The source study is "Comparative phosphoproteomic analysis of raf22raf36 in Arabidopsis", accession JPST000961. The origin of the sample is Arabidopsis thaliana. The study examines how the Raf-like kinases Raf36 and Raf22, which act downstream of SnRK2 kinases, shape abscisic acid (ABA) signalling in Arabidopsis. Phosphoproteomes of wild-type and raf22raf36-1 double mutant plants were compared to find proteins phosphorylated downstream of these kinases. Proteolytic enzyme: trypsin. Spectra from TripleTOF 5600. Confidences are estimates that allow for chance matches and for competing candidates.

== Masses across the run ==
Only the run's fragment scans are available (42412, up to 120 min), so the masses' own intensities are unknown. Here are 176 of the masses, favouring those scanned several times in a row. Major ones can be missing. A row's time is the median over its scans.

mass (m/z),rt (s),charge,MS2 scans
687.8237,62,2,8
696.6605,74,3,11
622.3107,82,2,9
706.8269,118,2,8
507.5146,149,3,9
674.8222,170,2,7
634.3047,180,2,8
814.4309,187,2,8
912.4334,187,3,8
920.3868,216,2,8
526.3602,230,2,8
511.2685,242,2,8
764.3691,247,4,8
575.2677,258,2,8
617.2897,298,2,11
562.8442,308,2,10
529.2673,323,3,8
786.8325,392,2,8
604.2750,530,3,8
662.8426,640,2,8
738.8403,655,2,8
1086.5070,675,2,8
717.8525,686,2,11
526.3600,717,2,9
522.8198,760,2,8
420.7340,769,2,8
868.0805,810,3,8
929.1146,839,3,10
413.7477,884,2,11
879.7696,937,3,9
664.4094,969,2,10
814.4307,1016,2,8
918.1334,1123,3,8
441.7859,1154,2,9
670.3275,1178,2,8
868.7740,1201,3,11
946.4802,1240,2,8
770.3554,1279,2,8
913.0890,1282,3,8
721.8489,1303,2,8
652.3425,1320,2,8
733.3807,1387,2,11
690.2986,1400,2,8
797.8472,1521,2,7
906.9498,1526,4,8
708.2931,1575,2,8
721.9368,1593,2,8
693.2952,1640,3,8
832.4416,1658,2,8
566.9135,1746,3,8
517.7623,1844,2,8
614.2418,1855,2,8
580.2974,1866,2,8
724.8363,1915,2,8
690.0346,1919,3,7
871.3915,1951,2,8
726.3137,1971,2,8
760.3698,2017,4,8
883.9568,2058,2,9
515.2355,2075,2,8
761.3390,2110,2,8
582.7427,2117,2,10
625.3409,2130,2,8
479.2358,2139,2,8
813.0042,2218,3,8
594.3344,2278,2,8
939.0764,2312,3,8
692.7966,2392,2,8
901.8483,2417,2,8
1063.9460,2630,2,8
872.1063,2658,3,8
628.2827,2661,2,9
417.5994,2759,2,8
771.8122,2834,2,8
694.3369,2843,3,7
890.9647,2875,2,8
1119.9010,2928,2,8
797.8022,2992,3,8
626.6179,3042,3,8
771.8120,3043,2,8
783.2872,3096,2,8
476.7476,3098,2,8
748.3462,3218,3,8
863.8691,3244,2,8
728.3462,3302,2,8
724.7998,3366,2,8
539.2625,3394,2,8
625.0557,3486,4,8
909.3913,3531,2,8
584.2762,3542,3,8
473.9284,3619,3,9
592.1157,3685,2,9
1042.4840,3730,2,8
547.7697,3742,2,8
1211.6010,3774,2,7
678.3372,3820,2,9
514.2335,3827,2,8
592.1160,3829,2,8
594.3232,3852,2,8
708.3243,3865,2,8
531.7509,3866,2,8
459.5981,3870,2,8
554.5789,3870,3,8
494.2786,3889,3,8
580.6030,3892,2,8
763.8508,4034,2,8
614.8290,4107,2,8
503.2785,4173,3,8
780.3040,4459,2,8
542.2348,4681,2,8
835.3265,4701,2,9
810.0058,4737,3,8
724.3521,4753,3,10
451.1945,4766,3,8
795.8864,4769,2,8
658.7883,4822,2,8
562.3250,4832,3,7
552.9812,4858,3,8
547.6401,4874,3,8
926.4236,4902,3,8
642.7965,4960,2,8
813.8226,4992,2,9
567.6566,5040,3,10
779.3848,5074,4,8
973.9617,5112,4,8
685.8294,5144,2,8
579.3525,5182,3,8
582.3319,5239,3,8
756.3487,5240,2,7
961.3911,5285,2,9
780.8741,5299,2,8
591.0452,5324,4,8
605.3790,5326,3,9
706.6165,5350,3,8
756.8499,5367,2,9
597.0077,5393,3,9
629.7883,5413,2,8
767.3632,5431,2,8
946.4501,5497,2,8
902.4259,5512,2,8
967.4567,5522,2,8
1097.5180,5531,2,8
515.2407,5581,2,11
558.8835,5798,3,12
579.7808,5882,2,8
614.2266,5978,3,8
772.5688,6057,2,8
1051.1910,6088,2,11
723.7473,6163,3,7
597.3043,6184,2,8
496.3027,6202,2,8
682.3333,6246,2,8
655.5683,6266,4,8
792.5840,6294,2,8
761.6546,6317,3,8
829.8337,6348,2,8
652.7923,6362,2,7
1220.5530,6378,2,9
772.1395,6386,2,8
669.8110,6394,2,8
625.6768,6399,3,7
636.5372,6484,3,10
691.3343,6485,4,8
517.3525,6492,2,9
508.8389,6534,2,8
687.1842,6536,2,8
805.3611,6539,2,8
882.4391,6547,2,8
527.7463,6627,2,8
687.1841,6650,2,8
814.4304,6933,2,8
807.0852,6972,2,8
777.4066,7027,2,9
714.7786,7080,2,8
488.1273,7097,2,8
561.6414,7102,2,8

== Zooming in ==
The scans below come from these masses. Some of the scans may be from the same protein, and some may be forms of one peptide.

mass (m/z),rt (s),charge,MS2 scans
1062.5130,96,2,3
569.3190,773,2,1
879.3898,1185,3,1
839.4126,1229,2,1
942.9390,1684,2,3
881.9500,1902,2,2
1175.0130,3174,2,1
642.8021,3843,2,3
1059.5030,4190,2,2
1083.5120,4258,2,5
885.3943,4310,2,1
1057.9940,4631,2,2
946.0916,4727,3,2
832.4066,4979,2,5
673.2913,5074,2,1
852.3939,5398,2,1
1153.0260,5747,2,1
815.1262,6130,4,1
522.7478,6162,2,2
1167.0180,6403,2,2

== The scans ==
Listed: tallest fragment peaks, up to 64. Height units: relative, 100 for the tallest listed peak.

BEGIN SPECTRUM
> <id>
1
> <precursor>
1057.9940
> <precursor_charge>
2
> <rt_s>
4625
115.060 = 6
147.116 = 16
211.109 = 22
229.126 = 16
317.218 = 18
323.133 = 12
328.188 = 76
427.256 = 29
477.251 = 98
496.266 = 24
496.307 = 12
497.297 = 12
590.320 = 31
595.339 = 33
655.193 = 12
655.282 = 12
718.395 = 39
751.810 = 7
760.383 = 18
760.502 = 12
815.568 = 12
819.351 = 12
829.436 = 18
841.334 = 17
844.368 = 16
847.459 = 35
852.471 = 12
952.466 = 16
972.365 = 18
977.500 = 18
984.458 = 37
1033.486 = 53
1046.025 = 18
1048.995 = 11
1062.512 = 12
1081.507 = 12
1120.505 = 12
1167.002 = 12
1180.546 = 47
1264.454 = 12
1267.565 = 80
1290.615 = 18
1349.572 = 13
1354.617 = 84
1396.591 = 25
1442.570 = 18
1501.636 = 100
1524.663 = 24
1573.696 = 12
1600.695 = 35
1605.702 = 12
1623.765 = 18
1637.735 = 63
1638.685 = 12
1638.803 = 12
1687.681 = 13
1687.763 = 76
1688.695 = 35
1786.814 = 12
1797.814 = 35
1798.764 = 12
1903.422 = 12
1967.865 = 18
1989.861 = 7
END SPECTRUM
Best hit: DIVVSVM[+15.9949]SAMGEEQMC[+57.0215]ALK selected as M+1 (90%)
Peak identities:
* 147.116 = y1+
* 1267.565 = y11+
* 1354.617 = y12+
* 1501.636 = y13+
* 1600.695 = y14+
* 1687.681 = y15+
* 844.368 = y15++
* 1786.814 = y16+
* 229.126 = b2+
* 328.188 = b3+
* 427.256 = b4+
* 760.383 = b7+
* 847.459 = b8+
* 1623.765 = b15+
* 1967.865 = b18+
* 211.109 = b2-H2O+
* 496.266 = b5-H2O+
* 595.339 = b6-H2O+
* 829.436 = b8-H2O+
* 1605.702 = b15-H2O+
* 1048.995 = prec-NH3++
* 1688.695 = y15+ isotope

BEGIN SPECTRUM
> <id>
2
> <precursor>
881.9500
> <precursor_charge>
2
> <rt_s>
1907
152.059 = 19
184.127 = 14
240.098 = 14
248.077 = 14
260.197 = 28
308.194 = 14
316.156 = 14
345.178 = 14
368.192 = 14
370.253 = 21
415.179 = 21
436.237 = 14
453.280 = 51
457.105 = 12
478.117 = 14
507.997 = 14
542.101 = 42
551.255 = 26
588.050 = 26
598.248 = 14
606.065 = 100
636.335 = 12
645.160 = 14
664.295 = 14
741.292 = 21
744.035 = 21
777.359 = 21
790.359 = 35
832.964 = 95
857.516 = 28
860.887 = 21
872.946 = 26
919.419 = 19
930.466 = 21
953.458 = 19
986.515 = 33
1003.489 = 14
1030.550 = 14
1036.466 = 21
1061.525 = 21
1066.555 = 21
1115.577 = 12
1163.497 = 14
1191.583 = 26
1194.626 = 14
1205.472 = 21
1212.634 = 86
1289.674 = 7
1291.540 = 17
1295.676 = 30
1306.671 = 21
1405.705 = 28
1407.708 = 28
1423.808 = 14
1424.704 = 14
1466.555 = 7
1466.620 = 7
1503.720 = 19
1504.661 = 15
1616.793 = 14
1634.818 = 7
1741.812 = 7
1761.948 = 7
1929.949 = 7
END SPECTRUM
Best hit: LKQT[+79.9663]PEEEQQLVIK (99%)
Peak identities:
* 260.197 = y2+
* 857.516 = y7+
* 986.515 = y8+
* 1115.577 = y9+
* 1212.634 = y10+
* 370.253 = b3+
* 551.255 = b4+
* 777.359 = b6+
* 1163.497 = b9+
* 1291.540 = b10+
* 1503.720 = b12+
* 1616.793 = b13+
* 1194.626 = y10-H2O+
* 1295.676 = y11-H3PO4+
* 1504.661 = y12-NH3+
* 453.280 = b4-H3PO4+
* 1306.671 = b11-H3PO4+
* 1405.705 = b12-H3PO4+
* 832.964 = prec-H3PO4++
* 872.946 = prec-H2O++

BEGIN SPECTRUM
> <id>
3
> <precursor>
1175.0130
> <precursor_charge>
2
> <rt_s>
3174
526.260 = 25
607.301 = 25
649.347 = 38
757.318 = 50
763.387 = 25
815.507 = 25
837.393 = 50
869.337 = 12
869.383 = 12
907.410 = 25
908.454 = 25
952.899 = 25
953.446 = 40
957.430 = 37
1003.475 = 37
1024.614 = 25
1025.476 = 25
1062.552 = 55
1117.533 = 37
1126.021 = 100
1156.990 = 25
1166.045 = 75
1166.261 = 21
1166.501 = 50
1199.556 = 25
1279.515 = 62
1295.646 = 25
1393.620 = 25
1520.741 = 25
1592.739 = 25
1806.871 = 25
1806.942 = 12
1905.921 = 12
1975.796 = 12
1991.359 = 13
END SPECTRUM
Best hit: DNNTPSQSIIS[+79.9663]SSTSTM[+15.9949]QNLK (60%); alternatively DNNTPSQSIISS[+79.9663]STSTM[+15.9949]QNLK (30%)
The site of the modification is ambiguous.
Peak identities (top candidate):
* 649.347 = y5+
* 837.393 = y7+
* 1025.476 = y9+
* 1279.515 = y11+
* 1592.739 = y14+
* 1003.475 = y18++
* 1117.533 = y20++
* 757.318 = b7+
* 957.430 = b9+
* 1975.796 = b18+
* 1806.871 = y17-H3PO4+
* 1393.620 = b13-H2O+
* 1126.021 = prec-H3PO4++
* 1166.045 = prec-H2O++
* 1166.501 = prec-NH3++

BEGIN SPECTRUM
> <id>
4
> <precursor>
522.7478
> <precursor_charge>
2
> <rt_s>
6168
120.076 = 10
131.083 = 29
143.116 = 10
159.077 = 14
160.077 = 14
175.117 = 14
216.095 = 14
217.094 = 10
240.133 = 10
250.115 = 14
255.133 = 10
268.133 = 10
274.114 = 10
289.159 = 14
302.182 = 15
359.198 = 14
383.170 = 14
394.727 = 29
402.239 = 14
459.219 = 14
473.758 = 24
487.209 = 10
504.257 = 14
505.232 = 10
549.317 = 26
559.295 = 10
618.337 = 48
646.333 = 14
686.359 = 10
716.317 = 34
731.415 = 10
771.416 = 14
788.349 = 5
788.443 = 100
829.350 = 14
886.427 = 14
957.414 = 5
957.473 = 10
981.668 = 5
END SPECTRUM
Best hit: SAGLS[+79.9663]FLNR (99%)
Peak identities:
* 175.117 = y1+
* 289.159 = y2+
* 402.239 = y3+
* 549.317 = y4+
* 716.317 = y5+
* 886.427 = y7+
* 957.473 = y8+
* 159.077 = b2+
* 216.095 = b3+
* 618.337 = y5-H3PO4+
* 731.415 = y6-H3PO4+
* 788.443 = y7-H3PO4+
* 394.727 = y7-H3PO4++
* 131.083 = a2+
* 473.758 = prec-H3PO4++

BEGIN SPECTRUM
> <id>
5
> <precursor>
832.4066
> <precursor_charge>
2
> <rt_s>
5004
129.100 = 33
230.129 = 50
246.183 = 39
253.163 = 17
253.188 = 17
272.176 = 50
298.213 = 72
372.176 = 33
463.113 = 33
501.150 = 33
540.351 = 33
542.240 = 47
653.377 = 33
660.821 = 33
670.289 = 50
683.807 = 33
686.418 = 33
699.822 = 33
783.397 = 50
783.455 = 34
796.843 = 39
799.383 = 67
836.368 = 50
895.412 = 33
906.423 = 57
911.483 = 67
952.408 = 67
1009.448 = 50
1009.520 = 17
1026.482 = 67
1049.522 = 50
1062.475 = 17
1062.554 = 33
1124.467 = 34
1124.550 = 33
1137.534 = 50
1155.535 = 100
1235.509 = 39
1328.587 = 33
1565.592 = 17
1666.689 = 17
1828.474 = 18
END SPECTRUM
Best hit: ALLIEDGGGLQSAS[+79.9663]PR (70%); alternatively ALLIEDGGGLQS[+79.9663]ASPR (20%)
The site of the modification is ambiguous.
Peak identities (top candidate):
* 272.176 = y2+
* 895.412 = y8+
* 952.408 = y9+
* 1009.448 = y10+
* 1124.467 = y11+
* 683.807 = y13++
* 298.213 = b3+
* 540.351 = b5+
* 911.483 = y10-H3PO4+
* 1026.482 = y11-H3PO4+
* 1155.535 = y12-H3PO4+
* 1235.509 = y12-H2O+
* 1049.522 = b11-H2O+
* 1137.534 = b12-NH3+
* 783.397 = prec-H3PO4++

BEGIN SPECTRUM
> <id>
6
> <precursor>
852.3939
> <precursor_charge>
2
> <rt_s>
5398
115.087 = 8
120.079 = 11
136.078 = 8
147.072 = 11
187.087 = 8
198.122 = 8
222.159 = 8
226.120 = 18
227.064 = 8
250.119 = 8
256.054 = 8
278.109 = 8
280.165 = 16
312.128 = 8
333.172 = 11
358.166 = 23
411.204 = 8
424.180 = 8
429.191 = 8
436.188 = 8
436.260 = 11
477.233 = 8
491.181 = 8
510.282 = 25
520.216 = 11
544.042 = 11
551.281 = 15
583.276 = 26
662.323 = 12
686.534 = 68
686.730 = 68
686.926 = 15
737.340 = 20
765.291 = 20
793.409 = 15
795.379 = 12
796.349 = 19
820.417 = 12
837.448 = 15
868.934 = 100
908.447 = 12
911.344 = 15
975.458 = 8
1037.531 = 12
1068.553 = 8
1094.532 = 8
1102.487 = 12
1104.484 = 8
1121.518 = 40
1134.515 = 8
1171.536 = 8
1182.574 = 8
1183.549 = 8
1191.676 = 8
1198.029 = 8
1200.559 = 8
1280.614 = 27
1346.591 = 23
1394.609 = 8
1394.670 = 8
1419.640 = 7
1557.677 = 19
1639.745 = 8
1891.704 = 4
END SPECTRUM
Best hit: DELPQPIDADSVNYQ (99%)
Peak identities:
* 147.072 = y1+
* 424.180 = y3+
* 796.349 = y7+
* 911.344 = y8+
* 1121.518 = y10+
* 1346.591 = y12+
* 358.166 = b3+
* 583.276 = b5+
* 793.409 = b7+
* 908.447 = b8+
* 1094.532 = b10+
* 1280.614 = b12+
* 1394.670 = b13+
* 1557.677 = b14+
* 1104.484 = y10-NH3+
* 227.064 = b2-H2O+
* 662.323 = b6-H2O+
* 436.260 = int. LPQP
* 551.281 = int. PQPID
* 136.078 = imm. Y

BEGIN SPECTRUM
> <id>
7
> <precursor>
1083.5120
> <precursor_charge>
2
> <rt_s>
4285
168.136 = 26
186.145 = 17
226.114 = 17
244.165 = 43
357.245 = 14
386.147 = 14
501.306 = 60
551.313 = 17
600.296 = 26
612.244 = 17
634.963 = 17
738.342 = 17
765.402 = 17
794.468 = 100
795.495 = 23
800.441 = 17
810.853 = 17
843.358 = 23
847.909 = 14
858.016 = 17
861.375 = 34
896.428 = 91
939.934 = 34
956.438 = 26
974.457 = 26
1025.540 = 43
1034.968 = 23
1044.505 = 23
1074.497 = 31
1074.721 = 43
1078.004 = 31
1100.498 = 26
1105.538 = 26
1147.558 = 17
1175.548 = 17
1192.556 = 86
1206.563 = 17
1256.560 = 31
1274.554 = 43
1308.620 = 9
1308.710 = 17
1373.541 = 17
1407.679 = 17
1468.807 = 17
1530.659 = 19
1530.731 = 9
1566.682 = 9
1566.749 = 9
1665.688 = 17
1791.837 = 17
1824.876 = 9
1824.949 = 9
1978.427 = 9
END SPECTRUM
Best hit: LSSSPQC[+57.0215]TLSGSS[+79.9663]PPVGSLPK (75%); alternatively LSSSPQC[+57.0215]TLSGS[+79.9663]SPPVGSLPK (15%); alternatively LSSSPQC[+57.0215]TLS[+79.9663]GSSPPVGSLPK (10%)
The site of the modification is ambiguous.
Peak identities (top candidate):
* 244.165 = y2+
* 357.245 = y3+
* 501.306 = y5+
* 794.468 = y8+
* 1105.538 = y11+
* 1192.556 = y12+
* 1566.749 = y15+
* 847.909 = y16++
* 1791.837 = y17+
* 896.428 = y17++
* 939.934 = y18++
* 600.296 = b6+
* 861.375 = b8+
* 974.457 = b9+
* 1566.682 = b15+
* 1665.688 = b16+
* 1175.548 = y12-NH3+
* 1308.710 = y14-H3PO4+
* 843.358 = b8-H2O+
* 956.438 = b9-H2O+
* 1044.505 = b10-NH3+
* 1100.498 = b11-H2O+
* 1274.554 = b13-H3PO4+
* 1824.876 = b19-H3PO4+
* 1074.497 = prec-H2O++
* 226.114 = int. PQ
* 386.147 = int. PQC[+57.0215]
* 551.313 = int. PPVGSL

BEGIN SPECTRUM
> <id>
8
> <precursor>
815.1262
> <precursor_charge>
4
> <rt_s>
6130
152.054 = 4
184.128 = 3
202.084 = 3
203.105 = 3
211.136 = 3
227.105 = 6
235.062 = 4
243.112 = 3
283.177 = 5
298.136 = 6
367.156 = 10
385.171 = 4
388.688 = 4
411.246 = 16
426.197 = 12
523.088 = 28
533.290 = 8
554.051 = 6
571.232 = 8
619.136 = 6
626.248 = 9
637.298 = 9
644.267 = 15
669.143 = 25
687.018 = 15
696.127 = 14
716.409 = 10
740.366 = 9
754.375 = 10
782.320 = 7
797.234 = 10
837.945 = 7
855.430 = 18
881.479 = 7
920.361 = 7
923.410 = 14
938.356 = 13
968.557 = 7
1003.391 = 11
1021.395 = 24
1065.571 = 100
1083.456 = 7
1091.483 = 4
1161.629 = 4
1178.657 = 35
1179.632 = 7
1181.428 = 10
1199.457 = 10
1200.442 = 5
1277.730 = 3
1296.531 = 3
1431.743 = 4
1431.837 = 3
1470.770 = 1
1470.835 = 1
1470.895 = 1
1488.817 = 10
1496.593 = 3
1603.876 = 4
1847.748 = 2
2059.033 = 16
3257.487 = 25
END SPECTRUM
Best hit: ESDRSS[+79.9663]PVTC[+57.0215]PEASADGPGVLPITIDDHVR (70%); alternatively ESDRS[+79.9663]SPVTC[+57.0215]PEASADGPGVLPITIDDHVR (15%); alternatively ES[+79.9663]DRSSPVTC[+57.0215]PEASADGPGVLPITIDDHVR (10%)
The site of the modification is ambiguous.
Peak identities (top candidate):
* 411.246 = y3+
* 754.375 = y6+
* 855.430 = y7+
* 1065.571 = y9+
* 533.290 = y9++
* 1178.657 = y10+
* 1277.730 = y11+
* 1431.837 = y13+
* 716.409 = y13++
* 1488.817 = y14+
* 1603.876 = y15+
* 837.945 = y16++
* 881.479 = y17++
* 2059.033 = y20+
* 687.018 = y20+++
* 740.366 = y21+++
* 938.356 = b8+
* 1199.457 = b10+
* 1296.531 = b11+
* 1496.593 = b13+
* 1161.629 = y10-NH3+
* 1470.835 = y14-H2O+
* 644.267 = b6-H3PO4+
* 920.361 = b8-H2O+
* 1021.395 = b9-H2O+
* 1181.428 = b10-H2O+
* 3257.487 = prec+
* 227.105 = int. PE
* 298.136 = int. PEA
* 385.171 = int. PEAS
* 571.232 = int. PEASAD
* 1200.442 = b10+ isotope

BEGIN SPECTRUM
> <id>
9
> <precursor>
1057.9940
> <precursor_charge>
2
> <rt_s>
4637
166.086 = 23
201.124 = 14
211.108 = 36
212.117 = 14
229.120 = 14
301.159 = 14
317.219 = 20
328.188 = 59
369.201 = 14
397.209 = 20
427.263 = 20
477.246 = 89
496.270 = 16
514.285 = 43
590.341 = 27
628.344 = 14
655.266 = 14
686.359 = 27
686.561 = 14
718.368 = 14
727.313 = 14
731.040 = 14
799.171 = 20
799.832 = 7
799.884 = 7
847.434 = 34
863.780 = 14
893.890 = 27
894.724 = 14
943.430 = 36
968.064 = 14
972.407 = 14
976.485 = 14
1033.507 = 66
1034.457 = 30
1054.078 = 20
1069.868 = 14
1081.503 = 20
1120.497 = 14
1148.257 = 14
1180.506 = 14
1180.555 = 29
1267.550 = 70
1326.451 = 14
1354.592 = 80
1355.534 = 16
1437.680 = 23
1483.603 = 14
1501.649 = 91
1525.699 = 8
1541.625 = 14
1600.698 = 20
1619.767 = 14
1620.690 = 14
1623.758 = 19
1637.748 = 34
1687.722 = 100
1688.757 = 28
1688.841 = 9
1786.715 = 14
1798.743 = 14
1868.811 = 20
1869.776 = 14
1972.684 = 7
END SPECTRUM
Best hit: DIVVSVM[+15.9949]SAMGEEQMC[+57.0215]ALK selected as M+1 (70%); alternatively none of these (30%)
Peak identities:
* 1267.550 = y11+
* 1354.592 = y12+
* 1501.649 = y13+
* 1600.698 = y14+
* 1687.722 = y15+
* 893.890 = y16++
* 943.430 = y17++
* 229.120 = b2+
* 328.188 = b3+
* 427.263 = b4+
* 514.285 = b5+
* 847.434 = b8+
* 1623.758 = b15+
* 1483.603 = y13-H2O+
* 1868.811 = y17-NH3+
* 211.108 = b2-H2O+
* 496.270 = b5-H2O+
* 201.124 = a2+

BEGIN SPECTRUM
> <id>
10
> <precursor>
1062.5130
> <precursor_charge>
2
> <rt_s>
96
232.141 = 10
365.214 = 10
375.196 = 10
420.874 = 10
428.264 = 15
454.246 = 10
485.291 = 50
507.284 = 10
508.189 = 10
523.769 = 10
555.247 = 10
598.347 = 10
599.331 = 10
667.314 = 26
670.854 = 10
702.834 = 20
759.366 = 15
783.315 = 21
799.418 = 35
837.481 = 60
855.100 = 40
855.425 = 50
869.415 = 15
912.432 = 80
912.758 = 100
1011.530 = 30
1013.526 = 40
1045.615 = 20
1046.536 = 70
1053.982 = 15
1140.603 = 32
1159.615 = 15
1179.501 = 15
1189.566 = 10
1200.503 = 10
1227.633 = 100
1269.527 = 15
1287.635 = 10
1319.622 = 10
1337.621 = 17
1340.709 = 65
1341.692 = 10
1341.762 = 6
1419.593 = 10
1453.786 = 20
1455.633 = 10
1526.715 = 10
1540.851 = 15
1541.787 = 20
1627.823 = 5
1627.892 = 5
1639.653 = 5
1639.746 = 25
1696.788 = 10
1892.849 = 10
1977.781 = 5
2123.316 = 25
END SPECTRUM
Best hit: S[+79.9663]LSESSIISESSPAALGPVGR (90%); alternatively SLS[+79.9663]ESSIISESSPAALGPVGR (5%)
The site of the modification is ambiguous.
Peak identities (top candidate):
* 232.141 = y2+
* 428.264 = y4+
* 485.291 = y5+
* 598.347 = y6+
* 837.481 = y9+
* 1011.530 = y11+
* 1140.603 = y12+
* 1227.633 = y13+
* 1340.709 = y14+
* 670.854 = y14++
* 1453.786 = y15+
* 1540.851 = y16+
* 1627.892 = y17+
* 1200.503 = b11+
* 1455.633 = b14+
* 1526.715 = b15+
* 1639.746 = b16+
* 1696.788 = b17+
* 1892.849 = b19+
* 454.246 = y10-NH3++
* 799.418 = b8-H3PO4+
* 1189.566 = b12-H3PO4+
* 1269.527 = b12-H2O+
* 1541.787 = b16-H3PO4+
* 1013.526 = prec-H3PO4++
* 1053.982 = prec-NH3++
* 1341.692 = y14+ isotope

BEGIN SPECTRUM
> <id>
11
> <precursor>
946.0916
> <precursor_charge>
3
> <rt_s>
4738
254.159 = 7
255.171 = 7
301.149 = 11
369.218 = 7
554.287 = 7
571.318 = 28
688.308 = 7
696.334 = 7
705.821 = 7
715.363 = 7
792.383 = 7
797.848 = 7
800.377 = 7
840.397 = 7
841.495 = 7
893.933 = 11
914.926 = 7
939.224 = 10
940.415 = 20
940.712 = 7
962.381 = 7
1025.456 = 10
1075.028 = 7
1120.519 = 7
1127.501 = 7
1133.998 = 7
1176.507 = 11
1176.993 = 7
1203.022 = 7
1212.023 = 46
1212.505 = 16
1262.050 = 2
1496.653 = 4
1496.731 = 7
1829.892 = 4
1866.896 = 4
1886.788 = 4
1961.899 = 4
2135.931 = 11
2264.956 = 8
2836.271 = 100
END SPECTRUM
Best hit: LNSVASESYGSFGAGYQVS[+79.9663]HGSPEAVR (70%); alternatively LNSVASESYGSFGAGYQVSHGS[+79.9663]PEAVR (10%); alternatively LNSVASESYGSFGAGY[+79.9663]QVSHGSPEAVR (5%)
The site of the modification is ambiguous.
Peak identities (top candidate):
* 571.318 = y5+
* 715.363 = y7+
* 797.848 = y15++
* 914.926 = y17++
* 2135.931 = y20+
* 2264.956 = y21+
* 1176.507 = y22++
* 1212.023 = y23++
* 1496.731 = y15-H3PO4+
* 1127.501 = y22-H3PO4++
* 1203.022 = y23-H2O++
* 554.287 = b6-H2O+
* 940.415 = prec-NH3+++
* 2836.271 = prec+
* 301.149 = int. NSV
* 1176.993 = y22++ isotope
* 1212.505 = y23++ isotope

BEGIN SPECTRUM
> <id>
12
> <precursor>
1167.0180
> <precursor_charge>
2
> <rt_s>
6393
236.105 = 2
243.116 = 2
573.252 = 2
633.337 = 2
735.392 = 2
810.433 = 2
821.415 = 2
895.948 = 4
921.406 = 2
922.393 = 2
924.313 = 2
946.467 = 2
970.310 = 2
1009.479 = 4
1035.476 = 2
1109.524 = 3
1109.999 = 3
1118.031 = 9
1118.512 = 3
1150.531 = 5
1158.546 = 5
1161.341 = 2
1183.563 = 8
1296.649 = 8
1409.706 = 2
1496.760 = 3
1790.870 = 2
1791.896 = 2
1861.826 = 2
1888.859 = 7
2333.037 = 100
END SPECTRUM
Best hit: DNNTPS[+79.9663]QSIISSSTSTMQNLK (90%); alternatively DNNT[+79.9663]PSQSIISSSTSTMQNLK (5%)
The site of the modification is ambiguous.
Peak identities (top candidate):
* 633.337 = y5+
* 821.415 = y7+
* 1009.479 = y9+
* 1183.563 = y11+
* 1296.649 = y12+
* 1409.706 = y13+
* 1496.760 = y14+
* 1888.859 = y17+
* 1109.524 = y20++
* 924.313 = b8+
* 1790.870 = y17-H3PO4+
* 895.948 = y17-H3PO4++
* 946.467 = y18-H3PO4++
* 1861.826 = b18-H3PO4+
* 1118.031 = prec-H3PO4++
* 2333.037 = prec+
* 1791.896 = y17-H3PO4+ isotope

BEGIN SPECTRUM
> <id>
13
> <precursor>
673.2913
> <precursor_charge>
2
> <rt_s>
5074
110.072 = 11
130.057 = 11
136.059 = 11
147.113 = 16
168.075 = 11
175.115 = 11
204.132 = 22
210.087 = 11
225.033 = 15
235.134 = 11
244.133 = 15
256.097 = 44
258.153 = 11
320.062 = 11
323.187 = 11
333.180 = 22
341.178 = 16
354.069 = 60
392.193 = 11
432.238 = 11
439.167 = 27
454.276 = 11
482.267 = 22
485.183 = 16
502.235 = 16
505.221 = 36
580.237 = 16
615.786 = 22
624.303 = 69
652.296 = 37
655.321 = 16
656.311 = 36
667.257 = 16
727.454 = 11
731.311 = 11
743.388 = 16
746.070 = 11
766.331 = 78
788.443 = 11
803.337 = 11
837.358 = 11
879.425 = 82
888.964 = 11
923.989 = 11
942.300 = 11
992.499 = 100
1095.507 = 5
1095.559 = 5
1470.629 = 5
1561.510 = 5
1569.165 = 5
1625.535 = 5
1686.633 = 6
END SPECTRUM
Best hit: S[+79.9663]GEILNFGDEGK (90%)
Peak identities:
* 147.113 = y1+
* 204.132 = y2+
* 333.180 = y3+
* 505.221 = y5+
* 652.296 = y6+
* 766.331 = y7+
* 879.425 = y8+
* 992.499 = y9+
* 225.033 = b2+
* 354.069 = b3+
* 580.237 = b5+
* 256.097 = b3-H3PO4+
* 482.267 = b5-H3PO4+
* 743.388 = b7-H3PO4+
* 624.303 = prec-H3PO4++

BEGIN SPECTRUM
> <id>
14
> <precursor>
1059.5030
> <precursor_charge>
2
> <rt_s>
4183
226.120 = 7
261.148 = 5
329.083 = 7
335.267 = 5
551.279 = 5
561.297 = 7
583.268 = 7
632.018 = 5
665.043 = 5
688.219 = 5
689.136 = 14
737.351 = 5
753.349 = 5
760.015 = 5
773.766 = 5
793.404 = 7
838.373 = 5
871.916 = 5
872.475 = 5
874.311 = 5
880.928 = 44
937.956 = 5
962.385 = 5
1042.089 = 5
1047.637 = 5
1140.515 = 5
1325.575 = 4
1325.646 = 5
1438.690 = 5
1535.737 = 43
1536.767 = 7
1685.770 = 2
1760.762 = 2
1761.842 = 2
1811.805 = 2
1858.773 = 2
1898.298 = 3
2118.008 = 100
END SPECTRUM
Relative to scan 6, this peptide measures about 414.22 Da heavier. Recurring here: scan 6's b5+ and b7+. Shifted by that mass: that scan's y1+ to 561.297 (y5+ here), y8+ to 1325.575 (y12+ here), y10+ to 1535.737 (y14+ here).
Best hit: DELPQPIDADSVNYQTANK (90%)
Peak identities:
* 261.148 = y2+
* 561.297 = y5+
* 838.373 = y7+
* 1325.575 = y12+
* 1438.690 = y13+
* 1535.737 = y14+
* 880.928 = y16++
* 583.268 = b5+
* 793.404 = b7+
* 1685.770 = b15+
* 871.916 = y16-H2O++
* 2118.008 = prec+
* 551.279 = int. PQPID

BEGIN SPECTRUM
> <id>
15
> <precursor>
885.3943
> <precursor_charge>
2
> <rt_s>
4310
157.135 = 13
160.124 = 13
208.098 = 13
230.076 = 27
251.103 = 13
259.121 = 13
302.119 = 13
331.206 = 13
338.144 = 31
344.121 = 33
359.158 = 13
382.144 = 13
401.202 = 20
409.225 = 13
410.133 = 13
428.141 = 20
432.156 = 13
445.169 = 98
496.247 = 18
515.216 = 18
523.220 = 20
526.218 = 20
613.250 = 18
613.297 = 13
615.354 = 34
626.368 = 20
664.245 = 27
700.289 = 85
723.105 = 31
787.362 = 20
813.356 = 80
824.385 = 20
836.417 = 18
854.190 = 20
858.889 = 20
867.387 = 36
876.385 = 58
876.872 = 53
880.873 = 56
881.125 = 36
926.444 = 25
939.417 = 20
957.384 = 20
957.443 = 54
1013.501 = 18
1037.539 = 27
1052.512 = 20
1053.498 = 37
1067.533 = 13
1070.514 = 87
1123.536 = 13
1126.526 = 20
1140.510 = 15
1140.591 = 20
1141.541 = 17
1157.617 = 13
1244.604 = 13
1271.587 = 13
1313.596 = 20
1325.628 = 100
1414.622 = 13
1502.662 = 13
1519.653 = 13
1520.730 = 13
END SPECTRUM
Best hit: DNNTPSQSIISSSTSTM (99%)
Peak identities:
* 251.103 = y2+
* 338.144 = y3+
* 526.218 = y5+
* 613.250 = y6+
* 700.289 = y7+
* 813.356 = y8+
* 926.444 = y9+
* 1013.501 = y10+
* 1141.541 = y11+
* 1325.628 = y13+
* 230.076 = b2+
* 344.121 = b3+
* 445.169 = b4+
* 957.443 = b9+
* 1070.514 = b10+
* 1244.604 = b12+
* 1519.653 = b15+
* 1123.536 = y11-H2O+
* 428.141 = b4-NH3+
* 939.417 = b9-H2O+
* 1052.512 = b10-H2O+
* 1053.498 = b10-NH3+
* 1140.510 = b11-NH3+
* 1313.596 = b13-H2O+
* 1414.622 = b14-H2O+
* 1502.662 = b15-NH3+
* 876.385 = prec-H2O++
* 876.872 = prec-NH3++

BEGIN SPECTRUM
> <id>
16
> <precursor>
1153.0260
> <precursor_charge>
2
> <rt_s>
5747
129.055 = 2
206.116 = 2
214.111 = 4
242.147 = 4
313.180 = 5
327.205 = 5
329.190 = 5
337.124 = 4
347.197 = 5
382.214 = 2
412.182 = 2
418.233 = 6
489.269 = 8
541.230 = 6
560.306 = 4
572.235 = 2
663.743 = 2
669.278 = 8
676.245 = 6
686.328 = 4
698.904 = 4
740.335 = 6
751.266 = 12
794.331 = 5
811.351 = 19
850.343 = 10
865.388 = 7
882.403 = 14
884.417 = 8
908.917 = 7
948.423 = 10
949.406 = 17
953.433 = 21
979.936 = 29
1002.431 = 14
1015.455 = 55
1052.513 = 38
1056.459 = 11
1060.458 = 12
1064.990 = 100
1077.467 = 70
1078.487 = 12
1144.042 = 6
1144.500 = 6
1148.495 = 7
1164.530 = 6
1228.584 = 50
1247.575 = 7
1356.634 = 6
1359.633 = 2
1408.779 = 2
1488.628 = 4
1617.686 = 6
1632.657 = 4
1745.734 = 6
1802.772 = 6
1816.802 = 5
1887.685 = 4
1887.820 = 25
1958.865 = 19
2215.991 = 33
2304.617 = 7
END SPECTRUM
Best hit: NLVC[+305.0682]TLQPANEEQAAAAVSA (85%); alternatively none of these (15%)
Peak identities:
* 347.197 = y4+
* 418.233 = y5+
* 489.269 = y6+
* 560.306 = y7+
* 1060.458 = y11+
* 1228.584 = y13+
* 1356.634 = y14+
* 327.205 = b3+
* 949.406 = b6+
* 1077.467 = b7+
* 1359.633 = b10+
* 1488.628 = b11+
* 1617.686 = b12+
* 1745.734 = b13+
* 1816.802 = b14+
* 1887.820 = b15+
* 1958.865 = b16+
* 2215.991 = b19+
* 329.190 = y4-H2O+
* 1144.042 = prec-H2O++
* 1144.500 = prec-NH3++
* 242.147 = int. AAV
* 412.182 = int. PANE
* 541.230 = int. PANEE
* 669.278 = int. PANEEQ
* 751.266 = int. C[+305.0682]TLQ
* 1078.487 = b7+ isotope

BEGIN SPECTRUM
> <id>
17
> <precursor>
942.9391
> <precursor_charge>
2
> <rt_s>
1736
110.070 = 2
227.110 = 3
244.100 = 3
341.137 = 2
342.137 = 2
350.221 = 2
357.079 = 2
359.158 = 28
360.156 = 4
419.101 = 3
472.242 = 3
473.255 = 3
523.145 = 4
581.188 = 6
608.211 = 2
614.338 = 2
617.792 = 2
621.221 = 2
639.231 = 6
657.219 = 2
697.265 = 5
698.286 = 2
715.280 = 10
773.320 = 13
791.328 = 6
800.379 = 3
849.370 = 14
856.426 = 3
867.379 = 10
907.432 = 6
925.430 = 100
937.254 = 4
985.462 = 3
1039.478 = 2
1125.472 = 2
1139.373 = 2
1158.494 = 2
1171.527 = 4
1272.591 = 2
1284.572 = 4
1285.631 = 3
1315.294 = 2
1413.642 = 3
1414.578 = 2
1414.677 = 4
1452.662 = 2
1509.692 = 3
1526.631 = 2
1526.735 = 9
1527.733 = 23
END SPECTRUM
Best hit: DLQQEIQ[+0.9840]EGEIEIPEN (50%); alternatively DLQQ[+0.9840]EIQEGEIEIPEN (20%); alternatively DLQ[+0.9840]QEIQEGEIEIPEN (15%)
The site of the modification is ambiguous.
Peak identities (top candidate):
* 359.158 = y3+
* 472.242 = y4+
* 1158.494 = y10+
* 856.426 = b7+
* 985.462 = b8+
* 1171.527 = b10+
* 1284.572 = b11+
* 1413.642 = b12+
* 1526.735 = b13+
* 244.100 = y2-H2O+
* 341.137 = y3-H2O+
* 342.137 = y3-NH3+
* 1509.692 = b13-NH3+
* 360.156 = y3+ isotope

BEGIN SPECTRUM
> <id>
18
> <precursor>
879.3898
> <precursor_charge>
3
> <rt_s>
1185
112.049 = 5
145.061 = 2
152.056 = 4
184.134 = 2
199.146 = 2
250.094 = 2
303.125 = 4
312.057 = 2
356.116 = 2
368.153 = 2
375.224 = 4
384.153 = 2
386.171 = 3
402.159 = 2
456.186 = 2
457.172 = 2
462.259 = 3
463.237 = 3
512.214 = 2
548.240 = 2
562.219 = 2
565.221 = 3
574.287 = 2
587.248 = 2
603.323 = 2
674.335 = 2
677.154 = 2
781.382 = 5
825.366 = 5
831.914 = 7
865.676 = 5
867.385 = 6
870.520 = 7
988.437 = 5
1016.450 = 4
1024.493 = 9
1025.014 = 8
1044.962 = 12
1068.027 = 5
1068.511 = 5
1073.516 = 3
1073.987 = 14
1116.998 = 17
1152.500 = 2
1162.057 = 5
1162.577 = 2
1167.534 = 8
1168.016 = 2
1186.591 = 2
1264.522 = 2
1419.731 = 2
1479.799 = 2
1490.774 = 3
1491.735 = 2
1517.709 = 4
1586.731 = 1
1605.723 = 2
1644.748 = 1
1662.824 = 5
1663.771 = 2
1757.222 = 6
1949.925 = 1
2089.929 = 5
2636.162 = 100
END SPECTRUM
Best hit: SGASTSGGGDVGDASAYQSRPS[+79.9663]VSVEK (75%); alternatively SGASTSGGGDVGDASAYQS[+79.9663]RPSVSVEK (10%); alternatively SGASTSGGGDVGDASAYQSRPSVS[+79.9663]VEK (10%)
The site of the modification is ambiguous.
Peak identities (top candidate):
* 375.224 = y3+
* 462.259 = y4+
* 825.366 = y7+
* 1068.511 = y9+
* 1517.709 = y13+
* 1016.450 = y19++
* 1044.962 = y20++
* 1073.516 = y21++
* 1116.998 = y22++
* 1167.534 = y23++
* 145.061 = b2+
* 303.125 = b4+
* 548.240 = b7+
* 1419.731 = y13-H3PO4+
* 1490.774 = y14-H3PO4+
* 1662.824 = y16-H3PO4+
* 831.914 = y16-H3PO4++
* 1024.493 = y21-H3PO4++
* 1068.027 = y22-H3PO4++
* 1162.057 = y24-H3PO4++
* 386.171 = b5-H2O+
* 587.248 = b8-H2O+
* 2636.162 = prec+
* 1162.577 = y24-H3PO4++ isotope

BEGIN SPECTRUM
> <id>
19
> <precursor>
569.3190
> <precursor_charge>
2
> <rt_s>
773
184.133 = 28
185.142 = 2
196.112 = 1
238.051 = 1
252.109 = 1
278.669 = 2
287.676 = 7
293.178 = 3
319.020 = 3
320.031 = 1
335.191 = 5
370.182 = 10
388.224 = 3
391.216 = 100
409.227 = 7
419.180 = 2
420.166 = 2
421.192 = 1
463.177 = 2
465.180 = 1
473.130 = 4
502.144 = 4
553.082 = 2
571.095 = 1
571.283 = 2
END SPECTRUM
Best hit: YGVADLKMLK (60%); alternatively none of these (40%)
Peak identities: none made

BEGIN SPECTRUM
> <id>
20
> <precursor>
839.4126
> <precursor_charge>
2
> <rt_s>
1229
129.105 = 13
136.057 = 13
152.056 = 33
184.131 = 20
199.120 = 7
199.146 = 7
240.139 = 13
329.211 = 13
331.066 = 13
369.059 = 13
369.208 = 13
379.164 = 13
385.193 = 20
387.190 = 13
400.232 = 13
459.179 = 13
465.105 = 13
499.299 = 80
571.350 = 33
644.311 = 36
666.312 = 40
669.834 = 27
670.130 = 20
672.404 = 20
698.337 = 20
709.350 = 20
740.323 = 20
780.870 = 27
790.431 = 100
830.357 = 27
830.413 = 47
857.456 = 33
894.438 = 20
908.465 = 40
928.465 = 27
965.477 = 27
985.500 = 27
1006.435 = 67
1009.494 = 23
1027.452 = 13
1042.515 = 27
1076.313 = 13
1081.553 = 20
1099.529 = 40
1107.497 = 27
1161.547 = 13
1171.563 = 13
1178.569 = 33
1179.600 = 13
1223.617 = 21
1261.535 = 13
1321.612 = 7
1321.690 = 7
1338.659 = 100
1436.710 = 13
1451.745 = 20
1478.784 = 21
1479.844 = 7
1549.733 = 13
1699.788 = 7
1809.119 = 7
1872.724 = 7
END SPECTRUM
Best hit: KIDTLTPQDS[+79.9663]PQRV (99%)
Peak identities:
* 499.299 = y4+
* 666.312 = y5+
* 1006.435 = y8+
* 1107.497 = y9+
* 1321.612 = y11+
* 1549.733 = y13+
* 571.350 = b5+
* 672.404 = b6+
* 780.870 = b13++
* 908.465 = y8-H3PO4+
* 1009.494 = y9-H3PO4+
* 1223.617 = y11-H3PO4+
* 1338.659 = y12-H3PO4+
* 669.834 = y12-H3PO4++
* 1451.745 = y13-H3PO4+
* 1081.553 = b10-H3PO4+
* 1161.547 = b10-H2O+
* 1178.569 = b11-H3PO4+
* 329.211 = a3+
* 790.431 = prec-H3PO4++
* 830.413 = prec-H2O++

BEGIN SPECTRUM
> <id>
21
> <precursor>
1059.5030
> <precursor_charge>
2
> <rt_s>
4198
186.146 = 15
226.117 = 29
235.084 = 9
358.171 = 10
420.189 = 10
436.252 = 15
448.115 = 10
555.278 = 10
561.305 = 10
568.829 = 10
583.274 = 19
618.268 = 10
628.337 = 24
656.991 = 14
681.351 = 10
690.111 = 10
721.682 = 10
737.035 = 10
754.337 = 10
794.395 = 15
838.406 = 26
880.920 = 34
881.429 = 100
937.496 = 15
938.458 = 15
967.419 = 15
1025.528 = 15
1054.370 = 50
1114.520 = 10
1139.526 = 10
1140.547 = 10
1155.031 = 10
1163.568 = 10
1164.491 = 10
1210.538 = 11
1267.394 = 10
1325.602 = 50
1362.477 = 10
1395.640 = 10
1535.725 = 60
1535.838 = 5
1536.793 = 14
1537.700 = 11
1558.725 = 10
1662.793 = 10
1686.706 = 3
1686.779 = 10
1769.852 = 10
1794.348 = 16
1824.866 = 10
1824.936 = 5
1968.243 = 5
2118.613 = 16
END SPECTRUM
The same precursor as scan 14 and at about the same time. Recurring here: that scan's b5+, y5+, y12+, y14+ and y16++.
Best hit: DELPQPIDADSVNYQTANK (90%)
Peak identities:
* 561.305 = y5+
* 838.406 = y7+
* 937.496 = y8+
* 1139.526 = y10+
* 1210.538 = y11+
* 1325.602 = y12+
* 1535.725 = y14+
* 880.920 = y16++
* 358.171 = b3+
* 583.274 = b5+
* 1163.568 = b11-H2O+
* 1164.491 = b11-NH3+
* 1769.852 = b16-NH3+
* 555.278 = a5+
* 436.252 = int. LPQP
* 1140.547 = y10+ isotope

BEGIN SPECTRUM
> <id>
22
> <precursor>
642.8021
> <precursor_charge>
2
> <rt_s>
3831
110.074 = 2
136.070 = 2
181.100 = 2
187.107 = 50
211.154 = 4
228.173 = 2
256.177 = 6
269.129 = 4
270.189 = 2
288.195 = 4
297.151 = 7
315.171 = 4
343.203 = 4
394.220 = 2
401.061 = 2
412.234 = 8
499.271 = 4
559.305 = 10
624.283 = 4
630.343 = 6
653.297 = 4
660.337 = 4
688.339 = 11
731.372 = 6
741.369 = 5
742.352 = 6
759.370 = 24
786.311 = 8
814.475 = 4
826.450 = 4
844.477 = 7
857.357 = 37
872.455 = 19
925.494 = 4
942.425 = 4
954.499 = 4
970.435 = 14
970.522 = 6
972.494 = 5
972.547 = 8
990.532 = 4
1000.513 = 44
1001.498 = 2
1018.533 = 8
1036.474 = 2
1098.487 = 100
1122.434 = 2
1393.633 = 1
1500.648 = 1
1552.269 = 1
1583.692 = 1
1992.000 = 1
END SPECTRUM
Best hit: RVSS[+79.9663]FEALQPA (90%); alternatively RVS[+79.9663]SFEALQPA (5%)
The site of the modification is ambiguous.
Peak identities (top candidate):
* 187.107 = y2+
* 315.171 = y3+
* 499.271 = y5+
* 942.425 = y8+
* 256.177 = b2+
* 343.203 = b3+
* 786.311 = b6+
* 857.357 = b7+
* 970.435 = b8+
* 1098.487 = b9+
* 297.151 = y3-H2O+
* 412.234 = b4-H3PO4+
* 559.305 = b5-H3PO4+
* 688.339 = b6-H3PO4+
* 759.370 = b7-H3PO4+
* 872.455 = b8-H3PO4+
* 1000.513 = b9-H3PO4+
* 228.173 = a2+

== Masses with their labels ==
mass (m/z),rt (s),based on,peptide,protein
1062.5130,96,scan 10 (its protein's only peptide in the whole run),S[+79.9663]LSESSIISESSPAALGPVGR (site uncertain),SAC2 (rests on one peptide)
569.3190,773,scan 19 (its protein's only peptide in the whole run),YGVADLKMLK (uncertain),"MAB16.20, if the peptide is right (rests on one peptide)"
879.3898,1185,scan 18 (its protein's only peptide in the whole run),SGASTSGGGDVGDASAYQSRPS[+79.9663]VSVEK (site uncertain),"DNA-directed RNA polymerase subunit beta, putative (DUF630 and DUF632) (F4JMA6) (rests on one peptide)"
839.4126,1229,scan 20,KIDTLTPQDS[+79.9663]PQRV,tRNA-dihydrouridine(16/17) synthase [NAD(P)(+)] (A0A178U7R5)
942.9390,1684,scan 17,DLQQEIQ[+0.9840]EGEIEIPEN (site uncertain),RPL12B
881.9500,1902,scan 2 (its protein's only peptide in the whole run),LKQT[+79.9663]PEEEQQLVIK,UBA2A (rests on one peptide)
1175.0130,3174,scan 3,DNNTPSQSIIS[+79.9663]SSTSTM[+15.9949]QNLK (site uncertain),RPN3A
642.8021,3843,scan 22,RVSS[+79.9663]FEALQPA (site uncertain),Uncharacterized protein (A0A654EU67)
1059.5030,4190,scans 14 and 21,DELPQPIDADSVNYQTANK,DPE1
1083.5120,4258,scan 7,LSSSPQC[+57.0215]TLSGSS[+79.9663]PPVGSLPK (site uncertain),LARP1A
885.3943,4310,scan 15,DNNTPSQSIISSSTSTM,RPN3A
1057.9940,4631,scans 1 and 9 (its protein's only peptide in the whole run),DIVVSVM[+15.9949]SAMGEEQMC[+57.0215]ALK selected as M+1,ELF5A-3 (rests on one peptide)
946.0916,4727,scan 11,LNSVASESYGSFGAGYQVS[+79.9663]HGSPEAVR (site uncertain),GYF domain-containing protein (F4I983)
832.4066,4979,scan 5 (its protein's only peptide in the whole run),ALLIEDGGGLQSAS[+79.9663]PR (site uncertain),RWA2 (rests on one peptide)
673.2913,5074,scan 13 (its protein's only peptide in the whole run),S[+79.9663]GEILNFGDEGK,MYC2 (rests on one peptide)
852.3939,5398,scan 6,DELPQPIDADSVNYQ,DPE1
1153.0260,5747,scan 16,NLVC[+305.0682]TLQPANEEQAAAAVSA,GLDP2
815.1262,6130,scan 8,ESDRSS[+79.9663]PVTC[+57.0215]PEASADGPGVLPITIDDHVR (site uncertain),GBF-interacting protein 1 N-terminal domain-containing protein (Q9LVK1)
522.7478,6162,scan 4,SAGLS[+79.9663]FLNR,XI-K
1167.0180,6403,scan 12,DNNTPS[+79.9663]QSIISSSTSTMQNLK (site uncertain),RPN3A

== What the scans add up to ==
- Scans 3, 12 and 15: 2 peptides of 26S proteasome non-ATPase regulatory subunit 3 homolog A (RPN3A, Q9LNU4). These scans cover residues 9-29 of its 488 residues.
- Scans 6, 14 and 21: 2 peptides of 4-alpha-glucanotransferase DPE1, chloroplastic/amyloplastic (DPE1, Q9LV91). These scans cover residues 163-181 of its 576 residues.